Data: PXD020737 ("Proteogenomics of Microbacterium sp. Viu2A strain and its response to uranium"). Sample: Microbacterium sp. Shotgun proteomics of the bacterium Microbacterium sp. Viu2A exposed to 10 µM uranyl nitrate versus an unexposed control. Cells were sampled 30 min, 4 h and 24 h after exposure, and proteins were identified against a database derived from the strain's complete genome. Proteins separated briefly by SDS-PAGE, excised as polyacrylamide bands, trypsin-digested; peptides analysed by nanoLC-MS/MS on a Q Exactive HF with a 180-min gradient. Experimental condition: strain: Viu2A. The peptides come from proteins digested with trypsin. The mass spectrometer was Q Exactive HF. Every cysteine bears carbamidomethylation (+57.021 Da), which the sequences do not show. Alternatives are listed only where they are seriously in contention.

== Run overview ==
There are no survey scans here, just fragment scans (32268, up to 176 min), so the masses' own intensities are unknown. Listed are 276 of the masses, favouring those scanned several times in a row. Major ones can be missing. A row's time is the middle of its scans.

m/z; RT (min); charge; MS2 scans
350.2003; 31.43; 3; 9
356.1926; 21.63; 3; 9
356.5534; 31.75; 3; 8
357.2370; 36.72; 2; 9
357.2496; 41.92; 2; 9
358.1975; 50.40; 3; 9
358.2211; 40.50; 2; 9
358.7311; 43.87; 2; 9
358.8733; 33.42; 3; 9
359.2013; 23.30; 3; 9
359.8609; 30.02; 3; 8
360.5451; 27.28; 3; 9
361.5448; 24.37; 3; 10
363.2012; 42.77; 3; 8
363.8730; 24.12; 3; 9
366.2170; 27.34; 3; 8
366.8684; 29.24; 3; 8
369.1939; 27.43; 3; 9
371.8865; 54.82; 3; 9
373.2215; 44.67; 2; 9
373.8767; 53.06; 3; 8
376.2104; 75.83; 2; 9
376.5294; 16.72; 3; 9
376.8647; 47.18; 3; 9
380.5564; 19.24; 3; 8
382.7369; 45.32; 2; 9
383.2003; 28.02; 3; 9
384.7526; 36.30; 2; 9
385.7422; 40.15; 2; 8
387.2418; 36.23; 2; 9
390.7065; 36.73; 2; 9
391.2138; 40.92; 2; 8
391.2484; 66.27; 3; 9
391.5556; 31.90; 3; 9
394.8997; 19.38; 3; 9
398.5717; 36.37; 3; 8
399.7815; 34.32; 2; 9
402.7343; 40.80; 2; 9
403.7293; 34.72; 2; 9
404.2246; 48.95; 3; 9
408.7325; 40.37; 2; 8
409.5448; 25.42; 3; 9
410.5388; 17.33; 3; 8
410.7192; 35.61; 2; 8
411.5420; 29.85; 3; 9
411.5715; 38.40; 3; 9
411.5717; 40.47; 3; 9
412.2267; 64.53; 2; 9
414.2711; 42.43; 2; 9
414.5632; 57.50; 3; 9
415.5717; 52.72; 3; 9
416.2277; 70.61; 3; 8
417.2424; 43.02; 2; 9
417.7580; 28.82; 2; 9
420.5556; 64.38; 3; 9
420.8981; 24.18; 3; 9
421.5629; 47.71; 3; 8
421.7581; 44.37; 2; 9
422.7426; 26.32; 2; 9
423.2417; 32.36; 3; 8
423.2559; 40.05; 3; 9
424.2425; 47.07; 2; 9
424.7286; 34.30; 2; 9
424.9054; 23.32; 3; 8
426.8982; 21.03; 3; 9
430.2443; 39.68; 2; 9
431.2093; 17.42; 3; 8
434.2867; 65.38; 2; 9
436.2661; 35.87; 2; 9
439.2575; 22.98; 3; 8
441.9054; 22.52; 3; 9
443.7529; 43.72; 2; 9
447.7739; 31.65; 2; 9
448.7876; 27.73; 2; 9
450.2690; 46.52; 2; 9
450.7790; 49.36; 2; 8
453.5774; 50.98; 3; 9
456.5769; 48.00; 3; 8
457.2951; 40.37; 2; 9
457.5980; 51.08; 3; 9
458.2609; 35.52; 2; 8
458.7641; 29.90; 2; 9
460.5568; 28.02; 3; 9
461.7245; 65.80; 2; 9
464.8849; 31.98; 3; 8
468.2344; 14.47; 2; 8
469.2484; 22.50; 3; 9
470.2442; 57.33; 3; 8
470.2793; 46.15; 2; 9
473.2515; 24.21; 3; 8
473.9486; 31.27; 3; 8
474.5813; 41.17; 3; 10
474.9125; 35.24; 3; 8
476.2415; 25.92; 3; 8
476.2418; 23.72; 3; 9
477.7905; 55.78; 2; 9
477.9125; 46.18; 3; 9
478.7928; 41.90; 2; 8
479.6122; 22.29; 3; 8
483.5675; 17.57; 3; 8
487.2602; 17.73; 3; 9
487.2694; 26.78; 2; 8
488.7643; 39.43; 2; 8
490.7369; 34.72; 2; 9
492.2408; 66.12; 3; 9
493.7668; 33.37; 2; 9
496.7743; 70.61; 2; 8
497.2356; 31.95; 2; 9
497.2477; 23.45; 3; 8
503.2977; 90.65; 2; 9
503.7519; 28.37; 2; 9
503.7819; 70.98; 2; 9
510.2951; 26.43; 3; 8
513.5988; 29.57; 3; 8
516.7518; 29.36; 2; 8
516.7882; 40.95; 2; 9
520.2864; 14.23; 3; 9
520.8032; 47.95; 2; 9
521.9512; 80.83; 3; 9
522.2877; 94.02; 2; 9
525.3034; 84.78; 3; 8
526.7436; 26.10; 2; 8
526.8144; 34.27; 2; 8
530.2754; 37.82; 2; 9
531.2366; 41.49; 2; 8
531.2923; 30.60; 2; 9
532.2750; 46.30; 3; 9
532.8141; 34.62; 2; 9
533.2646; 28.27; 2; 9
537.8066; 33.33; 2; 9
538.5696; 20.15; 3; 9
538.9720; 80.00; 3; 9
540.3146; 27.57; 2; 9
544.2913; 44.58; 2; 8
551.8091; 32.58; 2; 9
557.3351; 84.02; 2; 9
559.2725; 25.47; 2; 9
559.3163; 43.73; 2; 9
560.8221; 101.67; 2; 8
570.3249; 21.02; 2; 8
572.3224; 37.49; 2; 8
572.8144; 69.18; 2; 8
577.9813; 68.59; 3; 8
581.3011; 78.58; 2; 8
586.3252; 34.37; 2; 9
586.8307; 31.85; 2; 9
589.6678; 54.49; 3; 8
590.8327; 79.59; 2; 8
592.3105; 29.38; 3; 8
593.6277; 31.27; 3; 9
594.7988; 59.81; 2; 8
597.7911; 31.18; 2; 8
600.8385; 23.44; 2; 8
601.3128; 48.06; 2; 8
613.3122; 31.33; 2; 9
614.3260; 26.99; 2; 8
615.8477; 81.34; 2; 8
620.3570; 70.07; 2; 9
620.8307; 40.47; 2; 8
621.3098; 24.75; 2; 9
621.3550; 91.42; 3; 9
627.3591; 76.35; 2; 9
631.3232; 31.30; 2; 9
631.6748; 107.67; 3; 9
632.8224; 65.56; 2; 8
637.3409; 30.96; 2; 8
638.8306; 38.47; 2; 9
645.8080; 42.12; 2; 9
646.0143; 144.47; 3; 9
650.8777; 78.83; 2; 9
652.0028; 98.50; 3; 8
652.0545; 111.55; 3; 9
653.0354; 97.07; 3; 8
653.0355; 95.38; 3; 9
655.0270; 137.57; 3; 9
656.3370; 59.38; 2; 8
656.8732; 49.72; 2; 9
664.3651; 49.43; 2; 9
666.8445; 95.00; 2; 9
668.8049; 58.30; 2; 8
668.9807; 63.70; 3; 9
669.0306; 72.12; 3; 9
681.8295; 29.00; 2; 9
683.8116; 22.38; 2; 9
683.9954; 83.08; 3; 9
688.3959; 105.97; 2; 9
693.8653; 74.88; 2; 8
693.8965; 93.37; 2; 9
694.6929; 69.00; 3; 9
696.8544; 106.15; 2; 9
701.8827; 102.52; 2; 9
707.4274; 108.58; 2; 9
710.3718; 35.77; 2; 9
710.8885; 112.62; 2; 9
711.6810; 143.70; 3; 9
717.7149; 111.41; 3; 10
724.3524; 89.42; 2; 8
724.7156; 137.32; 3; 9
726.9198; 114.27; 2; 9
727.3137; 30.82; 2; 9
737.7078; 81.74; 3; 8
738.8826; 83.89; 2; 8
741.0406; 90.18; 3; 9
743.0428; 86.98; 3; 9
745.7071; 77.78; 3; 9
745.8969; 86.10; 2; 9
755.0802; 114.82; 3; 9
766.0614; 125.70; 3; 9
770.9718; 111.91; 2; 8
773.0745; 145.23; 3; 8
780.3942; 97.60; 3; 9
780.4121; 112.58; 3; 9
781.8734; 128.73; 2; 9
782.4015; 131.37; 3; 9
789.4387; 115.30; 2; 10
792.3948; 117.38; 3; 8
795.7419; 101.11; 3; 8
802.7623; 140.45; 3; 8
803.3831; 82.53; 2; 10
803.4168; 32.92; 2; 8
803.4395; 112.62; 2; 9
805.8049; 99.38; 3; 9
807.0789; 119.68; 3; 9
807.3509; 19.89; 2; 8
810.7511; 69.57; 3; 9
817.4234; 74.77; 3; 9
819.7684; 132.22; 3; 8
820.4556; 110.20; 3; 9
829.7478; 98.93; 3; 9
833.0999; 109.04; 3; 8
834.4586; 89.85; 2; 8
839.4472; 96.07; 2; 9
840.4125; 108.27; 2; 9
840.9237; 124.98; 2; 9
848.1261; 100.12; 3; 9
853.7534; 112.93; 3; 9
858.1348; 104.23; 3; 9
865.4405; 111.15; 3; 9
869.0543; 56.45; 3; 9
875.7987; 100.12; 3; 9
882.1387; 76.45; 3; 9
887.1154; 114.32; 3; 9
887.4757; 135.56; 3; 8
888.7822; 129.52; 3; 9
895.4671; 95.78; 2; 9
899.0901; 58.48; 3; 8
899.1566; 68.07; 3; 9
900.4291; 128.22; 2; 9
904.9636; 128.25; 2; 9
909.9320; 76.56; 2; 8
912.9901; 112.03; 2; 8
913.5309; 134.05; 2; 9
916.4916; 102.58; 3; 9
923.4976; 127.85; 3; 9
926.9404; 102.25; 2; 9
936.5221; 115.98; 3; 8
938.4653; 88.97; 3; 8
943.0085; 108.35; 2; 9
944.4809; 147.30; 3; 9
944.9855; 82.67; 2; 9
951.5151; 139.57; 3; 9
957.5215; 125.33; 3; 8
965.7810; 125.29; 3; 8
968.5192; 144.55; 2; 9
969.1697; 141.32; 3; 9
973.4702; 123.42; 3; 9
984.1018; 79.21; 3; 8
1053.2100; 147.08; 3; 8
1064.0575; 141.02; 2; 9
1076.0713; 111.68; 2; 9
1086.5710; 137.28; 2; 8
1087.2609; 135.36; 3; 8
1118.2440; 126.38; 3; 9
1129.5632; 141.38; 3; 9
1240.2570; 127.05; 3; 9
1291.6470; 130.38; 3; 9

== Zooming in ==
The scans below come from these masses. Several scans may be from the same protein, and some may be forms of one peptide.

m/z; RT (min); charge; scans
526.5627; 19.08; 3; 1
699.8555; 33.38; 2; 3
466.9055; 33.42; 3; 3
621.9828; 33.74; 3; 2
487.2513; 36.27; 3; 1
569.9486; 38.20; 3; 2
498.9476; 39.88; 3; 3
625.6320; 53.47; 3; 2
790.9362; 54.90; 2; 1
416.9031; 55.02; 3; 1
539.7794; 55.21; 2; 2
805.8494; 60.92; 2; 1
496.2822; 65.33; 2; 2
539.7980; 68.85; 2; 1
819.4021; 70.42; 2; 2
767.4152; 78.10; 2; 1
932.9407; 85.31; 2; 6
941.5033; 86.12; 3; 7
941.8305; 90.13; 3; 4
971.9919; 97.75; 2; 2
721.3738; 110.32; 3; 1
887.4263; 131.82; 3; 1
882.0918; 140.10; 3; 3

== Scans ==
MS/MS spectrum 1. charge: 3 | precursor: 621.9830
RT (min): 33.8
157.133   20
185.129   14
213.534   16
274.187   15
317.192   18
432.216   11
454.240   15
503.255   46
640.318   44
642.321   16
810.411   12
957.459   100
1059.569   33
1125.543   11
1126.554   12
Peptide: RVQEELSDPAVHADAAR
Estimated confidence: very high
From: Peptide chain release factor 1 (prfA, A0ACD4B258, Microbacterium maritypicum)
Fragment assignments: 317.192 [y3], 432.216 [y4], 503.255 [y5], 640.318 [y6], 810.411 [y8], 454.240 [y9++], 642.321 [b5], 957.459 [b8], 1125.543 [b10], 1126.554 [b10 M+1]

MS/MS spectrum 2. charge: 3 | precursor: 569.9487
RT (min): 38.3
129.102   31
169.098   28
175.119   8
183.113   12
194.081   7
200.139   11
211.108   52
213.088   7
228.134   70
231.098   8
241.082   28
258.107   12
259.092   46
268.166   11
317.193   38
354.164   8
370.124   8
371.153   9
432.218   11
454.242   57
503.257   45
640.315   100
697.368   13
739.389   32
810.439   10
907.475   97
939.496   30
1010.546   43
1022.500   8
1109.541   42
Relative to scan 1, this peptide measures about 156.10 Da lighter. The peaks in common include that scan's y3, y4, y5, y6 and y9++.
Peptide: VQEELSDPAVHADAAR
Estimated confidence: very high
From: Peptide chain release factor 1 (prfA, A0ACD4B258, Microbacterium maritypicum)
Fragment assignments: 175.119 [y1], 317.193 [y3], 432.218 [y4], 503.257 [y5], 640.315 [y6], 739.389 [y7], 907.475 [y9], 454.242 [y9++], 1022.500 [y10], 1109.541 [y11], 228.134 [b2], 211.108 [b2-NH3], 200.139 [a2], 169.098 [internal PA], 213.088 [internal DP], 231.098 [internal EE-CO], 241.082 [internal EE-H2O], 258.107 [internal QE], 259.092 [internal EE], 268.166 [internal PAV], 371.153 [internal SDPA]

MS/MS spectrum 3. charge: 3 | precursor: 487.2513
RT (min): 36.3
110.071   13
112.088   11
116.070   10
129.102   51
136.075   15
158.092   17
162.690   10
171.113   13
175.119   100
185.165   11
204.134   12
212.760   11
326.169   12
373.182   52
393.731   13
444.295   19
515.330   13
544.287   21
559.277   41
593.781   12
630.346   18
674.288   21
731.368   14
Peptide: RTDWDRDAAVVR
Estimated confidence: very high
From: D-alanine--D-alanine ligase (ddl, A0A4Y4B6H3, Microbacterium maritypicum)
Fragment assignments: 175.119 [y1], 444.295 [y4], 515.330 [y5], 630.346 [y6], 393.731 [y7++], 544.287 [y9++], 373.182 [b3], 674.288 [b5], 593.781 [b10++], 158.092 [y1-NH3], 171.113 [internal AV], 112.088 [immonium R-NH3]

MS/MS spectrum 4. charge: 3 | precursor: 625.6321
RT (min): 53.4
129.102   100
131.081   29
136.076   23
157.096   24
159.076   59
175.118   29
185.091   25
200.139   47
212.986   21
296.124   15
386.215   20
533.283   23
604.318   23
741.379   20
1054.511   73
Peptide: SASPSEYVGANAHAFGPGR
Estimated confidence: high
From: ROK family transcriptional regulator (PWF71_04870, A0AAJ6AQM3, Microbacterium maritypicum)
Fragment assignments: 175.118 [y1], 386.215 [y4], 533.283 [y5], 604.318 [y6], 741.379 [y7], 1054.511 [y11], 159.076 [b2], 131.081 [a2], 129.102 [internal VG-CO], 157.096 [internal VG], 185.091 [internal SP], 136.076 [immonium Y]

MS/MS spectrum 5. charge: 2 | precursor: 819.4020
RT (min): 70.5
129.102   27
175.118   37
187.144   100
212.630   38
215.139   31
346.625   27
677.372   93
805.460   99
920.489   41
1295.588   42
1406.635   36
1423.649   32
Peptide: TLQDEMDKGAQVFR
Estimated confidence: high
From: Succinate dehydrogenase flavoprotein subunit (sdhA, A0A4Y4B7Z2, Microbacterium maritypicum)
Fragment assignments: 175.118 [y1], 677.372 [y6], 805.460 [y7], 920.489 [y8], 1295.588 [y11], 1423.649 [y12], 215.139 [b2], 1406.635 [y12-NH3], 187.144 [a2]

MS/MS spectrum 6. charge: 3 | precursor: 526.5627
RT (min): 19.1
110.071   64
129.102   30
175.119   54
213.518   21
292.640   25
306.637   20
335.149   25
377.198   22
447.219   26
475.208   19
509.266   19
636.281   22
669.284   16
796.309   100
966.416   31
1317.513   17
Peptide: RSCAHGICGSDAMR
Estimated confidence: very high
From: Succinate dehydrogenase iron-sulfur subunit (NMQ05_06185, A0ACD4B9V7, Microbacterium maritypicum)
Fragment assignments: 175.119 [y1], 377.198 [y3], 636.281 [y6], 796.309 [y7], 966.416 [y9], 475.208 [b4], 306.637 [b5++], 669.284 [b6], 335.149 [b6++], 1317.513 [y12-NH3], 110.071 [immonium H]

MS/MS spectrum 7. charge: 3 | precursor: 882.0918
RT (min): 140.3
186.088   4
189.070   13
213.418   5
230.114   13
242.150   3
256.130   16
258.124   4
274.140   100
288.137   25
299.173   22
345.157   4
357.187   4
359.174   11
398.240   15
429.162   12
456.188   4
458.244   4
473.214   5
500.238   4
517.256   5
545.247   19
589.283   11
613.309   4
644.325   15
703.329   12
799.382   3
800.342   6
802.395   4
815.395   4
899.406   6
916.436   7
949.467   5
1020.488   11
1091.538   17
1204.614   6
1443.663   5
Peptide: GMVAWVNGTPTDDVLTQIQTGWPAS
Estimated confidence: high
From: Extracellular solute-binding protein (PWF71_13310, A0AAJ5V9D1, Microbacterium maritypicum)
Fragment assignments: 274.140 [y3], 189.070 [b2], 288.137 [b3], 359.174 [b4], 545.247 [b5], 644.325 [b6], 815.395 [b8], 916.436 [b9], 1443.663 [b14], 256.130 [y3-H2O], 899.406 [b9-NH3], 517.256 [a5], 230.114 [internal TQ], 242.150 [internal QI], 258.124 [internal AW], 345.157 [internal TGW], 429.162 [internal PTDD], 473.214 [internal QTGW]
Likely co-fragmented peptide: NALVVATEDGSVGNLIAAFVNPTDEK, charge 3, m/z 882.12; its peaks: 186.088 [b2], 299.173 [b3], 398.240 [b4], 589.283 [y5], 703.329 [y6], 802.395 [y7], 949.467 [y8], 1091.538 [y10]

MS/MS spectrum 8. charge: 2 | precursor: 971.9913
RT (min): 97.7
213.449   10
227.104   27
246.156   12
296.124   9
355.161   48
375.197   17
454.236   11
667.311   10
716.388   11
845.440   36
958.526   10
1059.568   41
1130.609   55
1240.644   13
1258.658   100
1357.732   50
Peptide: SGSPEQVQATIEILDEAR
Estimated confidence: very high
From: PadR family transcriptional regulator (PWF71_01240, A0AAJ5VBQ6, Microbacterium maritypicum)
Fragment assignments: 246.156 [y2], 375.197 [y3], 716.388 [y6], 845.440 [y7], 958.526 [y8], 1059.568 [y9], 1130.609 [y10], 1258.658 [y11], 1357.732 [y12], 1240.644 [y11-H2O], 667.311 [b7-H2O], 227.104 [internal PE], 355.161 [internal PEQ]

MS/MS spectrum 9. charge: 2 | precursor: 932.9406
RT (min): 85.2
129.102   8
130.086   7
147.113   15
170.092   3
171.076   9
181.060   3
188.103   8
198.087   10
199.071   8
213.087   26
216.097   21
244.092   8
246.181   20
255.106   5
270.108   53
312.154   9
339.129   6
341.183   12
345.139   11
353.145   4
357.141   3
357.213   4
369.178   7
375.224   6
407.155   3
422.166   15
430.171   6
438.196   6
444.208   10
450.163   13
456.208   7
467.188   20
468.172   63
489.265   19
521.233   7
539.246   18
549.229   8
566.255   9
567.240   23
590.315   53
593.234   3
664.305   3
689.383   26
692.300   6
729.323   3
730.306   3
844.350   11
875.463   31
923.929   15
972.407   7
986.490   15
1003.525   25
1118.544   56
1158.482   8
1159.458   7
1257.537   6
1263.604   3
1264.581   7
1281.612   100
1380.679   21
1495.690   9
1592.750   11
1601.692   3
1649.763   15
Peptide: QSGPDVYDQWVTNEVK
Estimated confidence: very high
From: Extracellular solute-binding protein (PWF71_13310, A0AAJ5V9D1, Microbacterium maritypicum)
Fragment assignments: 147.113 [y1], 246.181 [y2], 375.224 [y3], 489.265 [y4], 590.315 [y5], 689.383 [y6], 875.463 [y7], 1003.525 [y8], 1118.544 [y9], 1281.612 [y10], 1380.679 [y11], 1495.690 [y12], 1592.750 [y13], 216.097 [b2], 129.102 [y1-H2O], 130.086 [y1-NH3], 357.213 [y3-H2O], 986.490 [y8-NH3], 1263.604 [y10-H2O], 1264.581 [y10-NH3], 198.087 [b2-H2O], 199.071 [b2-NH3], 255.106 [b3-H2O], 353.145 [b4-NH3], 467.188 [b5-H2O], 468.172 [b5-NH3], 566.255 [b6-H2O], 567.240 [b6-NH3], 729.323 [b7-H2O], 730.306 [b7-NH3], 844.350 [b8-H2O], 972.407 [b9-H2O], 1158.482 [b10-H2O], 1159.458 [b10-NH3], 1601.692 [b14-H2O], 188.103 [a2], 923.929 [p-H2O++], 213.087 [internal PD], 244.092 [internal DQ], 270.108 [internal GPD], 312.154 [internal PDV], 345.139 [internal TNE], 357.141 [internal SGPD], 369.178 [internal GPDV], 407.155 [internal YDQ], 430.171 [internal DQW], 444.208 [internal VTNE], 593.234 [internal YDQW]

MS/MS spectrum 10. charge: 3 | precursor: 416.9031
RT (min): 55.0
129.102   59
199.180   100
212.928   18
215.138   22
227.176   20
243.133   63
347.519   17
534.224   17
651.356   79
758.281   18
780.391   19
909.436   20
Peptide: ILLEEPLHER
Estimated confidence: high
From: BLUF domain-containing protein (PWF71_14635, A0AAJ5VA76, Microbacterium maritypicum)
Fragment assignments: 651.356 [y5], 780.391 [y6], 909.436 [y7], 227.176 [b2], 199.180 [a2], 215.138 [internal LE-CO], 243.133 [internal LE]

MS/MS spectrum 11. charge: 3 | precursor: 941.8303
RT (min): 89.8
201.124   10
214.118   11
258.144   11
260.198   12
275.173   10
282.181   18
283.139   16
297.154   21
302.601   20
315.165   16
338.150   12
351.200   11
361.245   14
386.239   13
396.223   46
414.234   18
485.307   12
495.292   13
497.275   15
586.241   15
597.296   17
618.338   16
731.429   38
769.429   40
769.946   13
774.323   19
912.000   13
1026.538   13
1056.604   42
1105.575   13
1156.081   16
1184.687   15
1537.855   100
Peptide: VSLGGVTSANN[Deamidated]GLDPANAKDPILQETIK
Estimated confidence: moderate
Could also be: VSLGGVTSAN[Deamidated]NGLDPANAKDPILQETIK (very low)
Positional isomers that this scan does not fully resolve.
From: Extracellular solute-binding protein (PWF71_13310, A0AAJ5V9D1, Microbacterium maritypicum)
Fragment assignments (first sequence): 260.198 [y2], 361.245 [y3], 618.338 [y5], 731.429 [y6], 1056.604 [y9], 1184.687 [y10], 1537.855 [y14], 769.429 [y14++], 912.000 [y17++], 1026.538 [y19++], 1105.575 [y21++], 1156.081 [y22++], 414.234 [b5], 282.181 [b3-H2O], 396.223 [b5-H2O], 495.292 [b6-H2O], 386.239 [a5], 201.124 [internal SL], 214.118 [internal GGV], 258.144 [internal SLG], 283.139 [internal PAN], 315.165 [internal AKD], 597.296 [internal PANAKD]

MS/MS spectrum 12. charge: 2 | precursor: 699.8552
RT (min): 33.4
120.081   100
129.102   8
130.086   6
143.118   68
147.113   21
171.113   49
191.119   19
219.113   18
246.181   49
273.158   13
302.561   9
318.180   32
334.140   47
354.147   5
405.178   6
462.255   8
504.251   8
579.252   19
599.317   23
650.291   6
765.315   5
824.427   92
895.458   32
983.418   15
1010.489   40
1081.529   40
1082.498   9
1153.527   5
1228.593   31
Peptide: AVFADAPQHTDVK
Estimated confidence: very high
From: UPF0336 protein F6W70_03100 (F6W70_03100, A0AAD3X3A7, Microbacterium maritypicum)
Fragment assignments: 147.113 [y1], 246.181 [y2], 462.255 [y4], 599.317 [y5], 824.427 [y7], 895.458 [y8], 1010.489 [y9], 1081.529 [y10], 1228.593 [y11], 171.113 [b2], 318.180 [b3], 504.251 [b5], 1153.527 [b11], 129.102 [y1-H2O], 130.086 [y1-NH3], 143.118 [a2], 191.119 [internal FA-CO], 219.113 [internal FA], 334.140 [internal FAD], 405.178 [internal FADA], 579.252 [internal PQHTD], 120.081 [immonium F]

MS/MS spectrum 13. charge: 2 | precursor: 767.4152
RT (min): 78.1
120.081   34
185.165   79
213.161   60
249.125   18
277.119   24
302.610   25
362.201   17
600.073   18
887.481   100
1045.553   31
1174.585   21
Peptide: IVFEGTPTDLVSQK
Estimated confidence: high
From: UvrABC system protein A (MLI01_08980, A0A4Y4B7Z9, Microbacterium maritypicum)
Fragment assignments: 362.201 [y3], 887.481 [y8], 1045.553 [y10], 1174.585 [y11], 213.161 [b2], 185.165 [a2], 277.119 [internal FE], 120.081 [immonium F]

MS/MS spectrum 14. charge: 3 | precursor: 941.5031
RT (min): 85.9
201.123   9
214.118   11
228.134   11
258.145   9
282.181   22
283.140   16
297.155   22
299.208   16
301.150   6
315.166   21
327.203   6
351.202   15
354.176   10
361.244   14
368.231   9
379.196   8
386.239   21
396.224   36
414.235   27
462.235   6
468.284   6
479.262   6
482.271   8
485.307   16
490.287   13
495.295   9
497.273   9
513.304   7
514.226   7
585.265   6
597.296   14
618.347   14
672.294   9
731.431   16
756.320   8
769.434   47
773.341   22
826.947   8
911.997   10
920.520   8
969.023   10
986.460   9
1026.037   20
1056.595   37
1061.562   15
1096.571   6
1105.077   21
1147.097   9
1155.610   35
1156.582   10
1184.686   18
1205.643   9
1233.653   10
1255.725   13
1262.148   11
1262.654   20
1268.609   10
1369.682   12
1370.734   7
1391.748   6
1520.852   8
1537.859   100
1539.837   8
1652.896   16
Peptide: VSLGGVTSANNGLDPANAKDPILQETIK
Estimated confidence: very high
From: Extracellular solute-binding protein (PWF71_13310, A0AAJ5V9D1, Microbacterium maritypicum)
Fragment assignments: 361.244 [y3], 490.287 [y4], 618.347 [y5], 731.431 [y6], 1056.595 [y9], 1184.686 [y10], 1255.725 [y11], 1537.859 [y14], 769.434 [y14++], 1652.896 [y15], 826.947 [y15++], 911.997 [y17++], 969.023 [y18++], 1026.037 [y19++], 1061.562 [y20++], 1105.077 [y21++], 1155.610 [y22++], 1233.653 [y24++], 1262.148 [y25++], 414.235 [b5], 513.304 [b6], 1096.571 [y21-NH3++], 1147.097 [y22-NH3++], 282.181 [b3-H2O], 396.224 [b5-H2O], 495.295 [b6-H2O], 1268.609 [b14-NH3], 386.239 [a5], 485.307 [a6], 201.123 [internal SL], 214.118 [internal GGV], 228.134 [internal LGG], 258.145 [internal SLG], 283.140 [internal PAN], 315.166 [internal AKD], 327.203 [internal LGGV], 354.176 [internal PANA], 482.271 [internal PANAK], 597.296 [internal PANAKD], 1262.654 [y25++ M+1]

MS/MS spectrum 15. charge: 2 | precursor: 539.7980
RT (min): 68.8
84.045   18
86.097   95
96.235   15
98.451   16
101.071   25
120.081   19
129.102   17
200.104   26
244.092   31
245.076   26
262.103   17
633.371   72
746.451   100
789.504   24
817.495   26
Peptide: RLYSILAQD
Estimated confidence: high
From: PadR family transcriptional regulator (PWF71_01240, A0AAJ5VBQ6, Microbacterium maritypicum)
Fragment assignments: 262.103 [y2], 633.371 [b5], 746.451 [b6], 817.495 [b7], 244.092 [y2-H2O], 245.076 [y2-NH3], 200.104 [internal AQ], 84.045 [immonium Q-NH3], 86.097 [immonium L/I], 101.071 [immonium Q]

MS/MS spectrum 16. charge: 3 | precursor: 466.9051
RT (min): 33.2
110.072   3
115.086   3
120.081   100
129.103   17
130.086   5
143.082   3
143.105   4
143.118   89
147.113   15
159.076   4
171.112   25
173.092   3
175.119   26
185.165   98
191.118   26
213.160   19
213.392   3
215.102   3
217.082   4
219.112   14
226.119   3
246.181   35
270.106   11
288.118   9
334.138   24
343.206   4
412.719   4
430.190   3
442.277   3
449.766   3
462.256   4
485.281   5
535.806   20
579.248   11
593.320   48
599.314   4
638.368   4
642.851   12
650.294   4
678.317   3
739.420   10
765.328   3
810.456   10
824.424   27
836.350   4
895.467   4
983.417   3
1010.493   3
Same neutral mass as scan 12, in a different charge state and at about the same time. Shared peaks include that scan's b2, y1, y2, y4, y5, y7, y8 and y9.
Peptide: AVFADAPQHTDVK
Estimated confidence: very high
From: UPF0336 protein F6W70_03100 (F6W70_03100, A0AAD3X3A7, Microbacterium maritypicum)
Fragment assignments: 147.113 [y1], 246.181 [y2], 462.256 [y4], 599.314 [y5], 824.424 [y7], 412.719 [y7++], 895.467 [y8], 1010.493 [y9], 171.112 [b2], 129.103 [y1-H2O], 130.086 [y1-NH3], 143.118 [a2], 191.118 [internal FA-CO], 215.102 [internal DV], 217.082 [internal TD], 219.112 [internal FA], 226.119 [internal PQ], 334.138 [internal FAD], 579.248 [internal PQHTD], 678.317 [internal PQHTDV], 110.072 [immonium H], 120.081 [immonium F]

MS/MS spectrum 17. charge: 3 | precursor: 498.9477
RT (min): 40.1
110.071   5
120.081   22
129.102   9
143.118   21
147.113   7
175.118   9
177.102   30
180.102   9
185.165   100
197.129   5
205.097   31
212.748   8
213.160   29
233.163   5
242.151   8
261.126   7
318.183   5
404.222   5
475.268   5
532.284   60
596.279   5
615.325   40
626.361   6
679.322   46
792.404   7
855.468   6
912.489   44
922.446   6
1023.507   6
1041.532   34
Peptide: no confident match
Some peaks fit a peptide that may have been co-isolated: GFIM[Oxidation]GATAGR, charge 2, m/z 498.75; its peaks: 175.118 [y1], 205.097 [b2], 318.183 [b3], 404.222 [y4], 532.284 [y6], 679.322 [y7], 792.404 [y8]

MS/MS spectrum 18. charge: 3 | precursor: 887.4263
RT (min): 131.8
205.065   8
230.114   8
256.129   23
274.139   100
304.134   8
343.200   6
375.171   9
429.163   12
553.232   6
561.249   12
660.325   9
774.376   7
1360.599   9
Compared with scan 7, the neutral mass is about 16.00 Da heavier. The peaks in common include scan 7's y3. Moved by the same mass: that scan's b3 to 304.134, b4 to 375.171, b5 to 561.249, b6 to 660.325.
Peptide: GM[Oxidation]VAWVNGTPTDDVLTQIQTGWPAS
Estimated confidence: high
From: Extracellular solute-binding protein (PWF71_13310, A0AAJ5V9D1, Microbacterium maritypicum)
Fragment assignments: 274.139 [y3], 205.065 [b2], 304.134 [b3], 375.171 [b4], 561.249 [b5], 660.325 [b6], 774.376 [b7], 1360.599 [b13], 256.129 [y3-H2O], 230.114 [internal TQ], 343.200 [internal LTQ], 429.163 [internal PTDD]

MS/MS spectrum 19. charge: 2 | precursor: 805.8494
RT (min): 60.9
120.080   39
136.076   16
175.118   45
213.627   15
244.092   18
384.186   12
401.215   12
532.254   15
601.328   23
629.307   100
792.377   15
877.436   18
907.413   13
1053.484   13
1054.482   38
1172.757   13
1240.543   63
Peptide: NEQGEFNYPPMER
Estimated confidence: very high
From: Succinate dehydrogenase flavoprotein subunit (sdhA, A0A4Y4B7Z2, Microbacterium maritypicum)
Fragment assignments: 175.118 [y1], 532.254 [y4], 629.307 [y5], 792.377 [y6], 1053.484 [y8], 244.092 [b2], 120.080 [immonium F], 136.076 [immonium Y]

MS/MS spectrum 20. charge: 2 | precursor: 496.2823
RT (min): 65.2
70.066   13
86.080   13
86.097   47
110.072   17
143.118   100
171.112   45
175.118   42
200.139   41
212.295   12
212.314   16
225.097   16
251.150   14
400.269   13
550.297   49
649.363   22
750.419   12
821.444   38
Peptide: GIATVFVER
Estimated confidence: very high
From: Hemolysin family protein (NMQ05_07890, A0ACD4BAI9, Microbacterium maritypicum)
Fragment assignments: 175.118 [y1], 550.297 [y4], 649.363 [y5], 750.419 [y6], 821.444 [y7], 171.112 [b2], 143.118 [a2], 86.097 [immonium L/I]

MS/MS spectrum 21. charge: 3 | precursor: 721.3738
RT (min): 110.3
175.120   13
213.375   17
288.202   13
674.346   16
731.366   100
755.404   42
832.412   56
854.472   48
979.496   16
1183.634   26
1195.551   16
Peptide: VDDRGVLVLSEFTGAADELR
Estimated confidence: high
From: Trehalose-6-phosphate synthase (F6W70_07170, A0A4Y4B6B2, Microbacterium maritypicum)
Fragment assignments: 175.120 [y1], 288.202 [y2], 674.346 [y6], 731.366 [y7], 832.412 [y8], 979.496 [y9], 1195.551 [y11], 755.404 [b7], 854.472 [b8], 1183.634 [b11]

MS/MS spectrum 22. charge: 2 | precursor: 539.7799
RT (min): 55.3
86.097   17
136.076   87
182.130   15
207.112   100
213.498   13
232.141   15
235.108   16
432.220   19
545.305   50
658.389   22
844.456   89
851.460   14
Peptide: AYGELLAEGR
Estimated confidence: very high
From: Trehalose-6-phosphate synthase (F6W70_07170, A0A4Y4B6B2, Microbacterium maritypicum)
Fragment assignments: 232.141 [y2], 432.220 [y4], 545.305 [y5], 658.389 [y6], 844.456 [y8], 235.108 [b2], 207.112 [a2], 86.097 [immonium L/I], 136.076 [immonium Y]

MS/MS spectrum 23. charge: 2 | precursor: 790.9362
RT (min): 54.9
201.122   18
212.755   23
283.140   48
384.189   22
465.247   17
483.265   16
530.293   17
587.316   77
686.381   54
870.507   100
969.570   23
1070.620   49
Peptide: VEPGQTVAIVGPTGAGK
Estimated confidence: high
From: Fatty acid ABC transporter ATP-binding/permease protein (F6W70_01370, A0AAD3X2P4, Microbacterium maritypicum)
Fragment assignments: 530.293 [y6], 587.316 [y7], 686.381 [y8], 870.507 [y10], 969.570 [y11], 1070.620 [y12], 201.122 [a2], 283.140 [internal PGQ], 384.189 [internal PGQT]

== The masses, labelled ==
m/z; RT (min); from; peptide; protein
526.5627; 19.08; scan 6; RSCAHGICGSDAMR; Succinate dehydrogenase iron-sulfur subunit (A0ACD4B9V7)
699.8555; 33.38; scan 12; AVFADAPQHTDVK; UPF0336 protein F6W70_03100 (A0AAD3X3A7)
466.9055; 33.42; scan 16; AVFADAPQHTDVK; UPF0336 protein F6W70_03100 (A0AAD3X3A7)
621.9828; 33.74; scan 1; RVQEELSDPAVHADAAR; prfA
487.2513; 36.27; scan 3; RTDWDRDAAVVR; ddl
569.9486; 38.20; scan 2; VQEELSDPAVHADAAR; prfA
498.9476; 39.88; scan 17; unknown; -
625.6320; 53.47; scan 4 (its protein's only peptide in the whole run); SASPSEYVGANAHAFGPGR; ROK family transcriptional regulator (A0AAJ6AQM3) (rests on one peptide)
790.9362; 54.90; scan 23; VEPGQTVAIVGPTGAGK; Fatty acid ABC transporter ATP-binding/permease protein (A0AAD3X2P4)
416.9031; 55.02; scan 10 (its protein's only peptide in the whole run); ILLEEPLHER; BLUF domain-containing protein (A0AAJ5VA76) (rests on one peptide)
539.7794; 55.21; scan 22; AYGELLAEGR; Trehalose-6-phosphate synthase (A0A4Y4B6B2)
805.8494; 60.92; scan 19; NEQGEFNYPPMER; sdhA
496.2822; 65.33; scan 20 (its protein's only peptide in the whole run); GIATVFVER; Hemolysin family protein (A0ACD4BAI9) (rests on one peptide)
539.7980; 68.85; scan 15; RLYSILAQD; PadR family transcriptional regulator (A0AAJ5VBQ6)
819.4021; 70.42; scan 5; TLQDEMDKGAQVFR; sdhA
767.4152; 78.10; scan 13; IVFEGTPTDLVSQK; UvrABC system protein A (A0A4Y4B7Z9)
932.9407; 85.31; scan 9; QSGPDVYDQWVTNEVK; Extracellular solute-binding protein (A0AAJ5V9D1)
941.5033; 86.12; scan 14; VSLGGVTSANNGLDPANAKDPILQETIK; Extracellular solute-binding protein (A0AAJ5V9D1)
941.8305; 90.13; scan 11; VSLGGVTSANN[Deamidated]GLDPANAKDPILQETIK (site uncertain); Extracellular solute-binding protein (A0AAJ5V9D1)
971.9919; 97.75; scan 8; SGSPEQVQATIEILDEAR; PadR family transcriptional regulator (A0AAJ5VBQ6)
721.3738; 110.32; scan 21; VDDRGVLVLSEFTGAADELR; Trehalose-6-phosphate synthase (A0A4Y4B6B2)
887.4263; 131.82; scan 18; GM[Oxidation]VAWVNGTPTDDVLTQIQTGWPAS; Extracellular solute-binding protein (A0AAJ5V9D1)
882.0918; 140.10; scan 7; GMVAWVNGTPTDDVLTQIQTGWPAS; Extracellular solute-binding protein (A0AAJ5V9D1)

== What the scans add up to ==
- Scans 1 and 2: 2 peptides of Peptide chain release factor 1 (prfA, A0ACD4B258, Microbacterium maritypicum). These scans cover residues 14-30 of its 359 residues.
- Scans 5 and 19: 2 peptides of Succinate dehydrogenase flavoprotein subunit (sdhA, A0A4Y4B7Z2, Microbacterium maritypicum). These scans cover residues 470-483 and 594-606 of its 608 residues.
- Scans 7, 9, 11, 14 and 18: 3 peptides of Extracellular solute-binding protein (PWF71_13310, A0AAJ5V9D1, Microbacterium maritypicum). These scans cover residues 220-235, 358-385 and 414-438 of its 438 residues.
- Scans 8 and 15: 2 peptides of PadR family transcriptional regulator (PWF71_01240, A0AAJ5VBQ6, Microbacterium maritypicum). These scans cover residues 184-201 and 203-211 of its 211 residues.
- Scans 21 and 22: 2 peptides of Trehalose-6-phosphate synthase (F6W70_07170, A0A4Y4B6B2, Microbacterium maritypicum). These scans cover residues 290-299 and 390-409 of its 470 residues.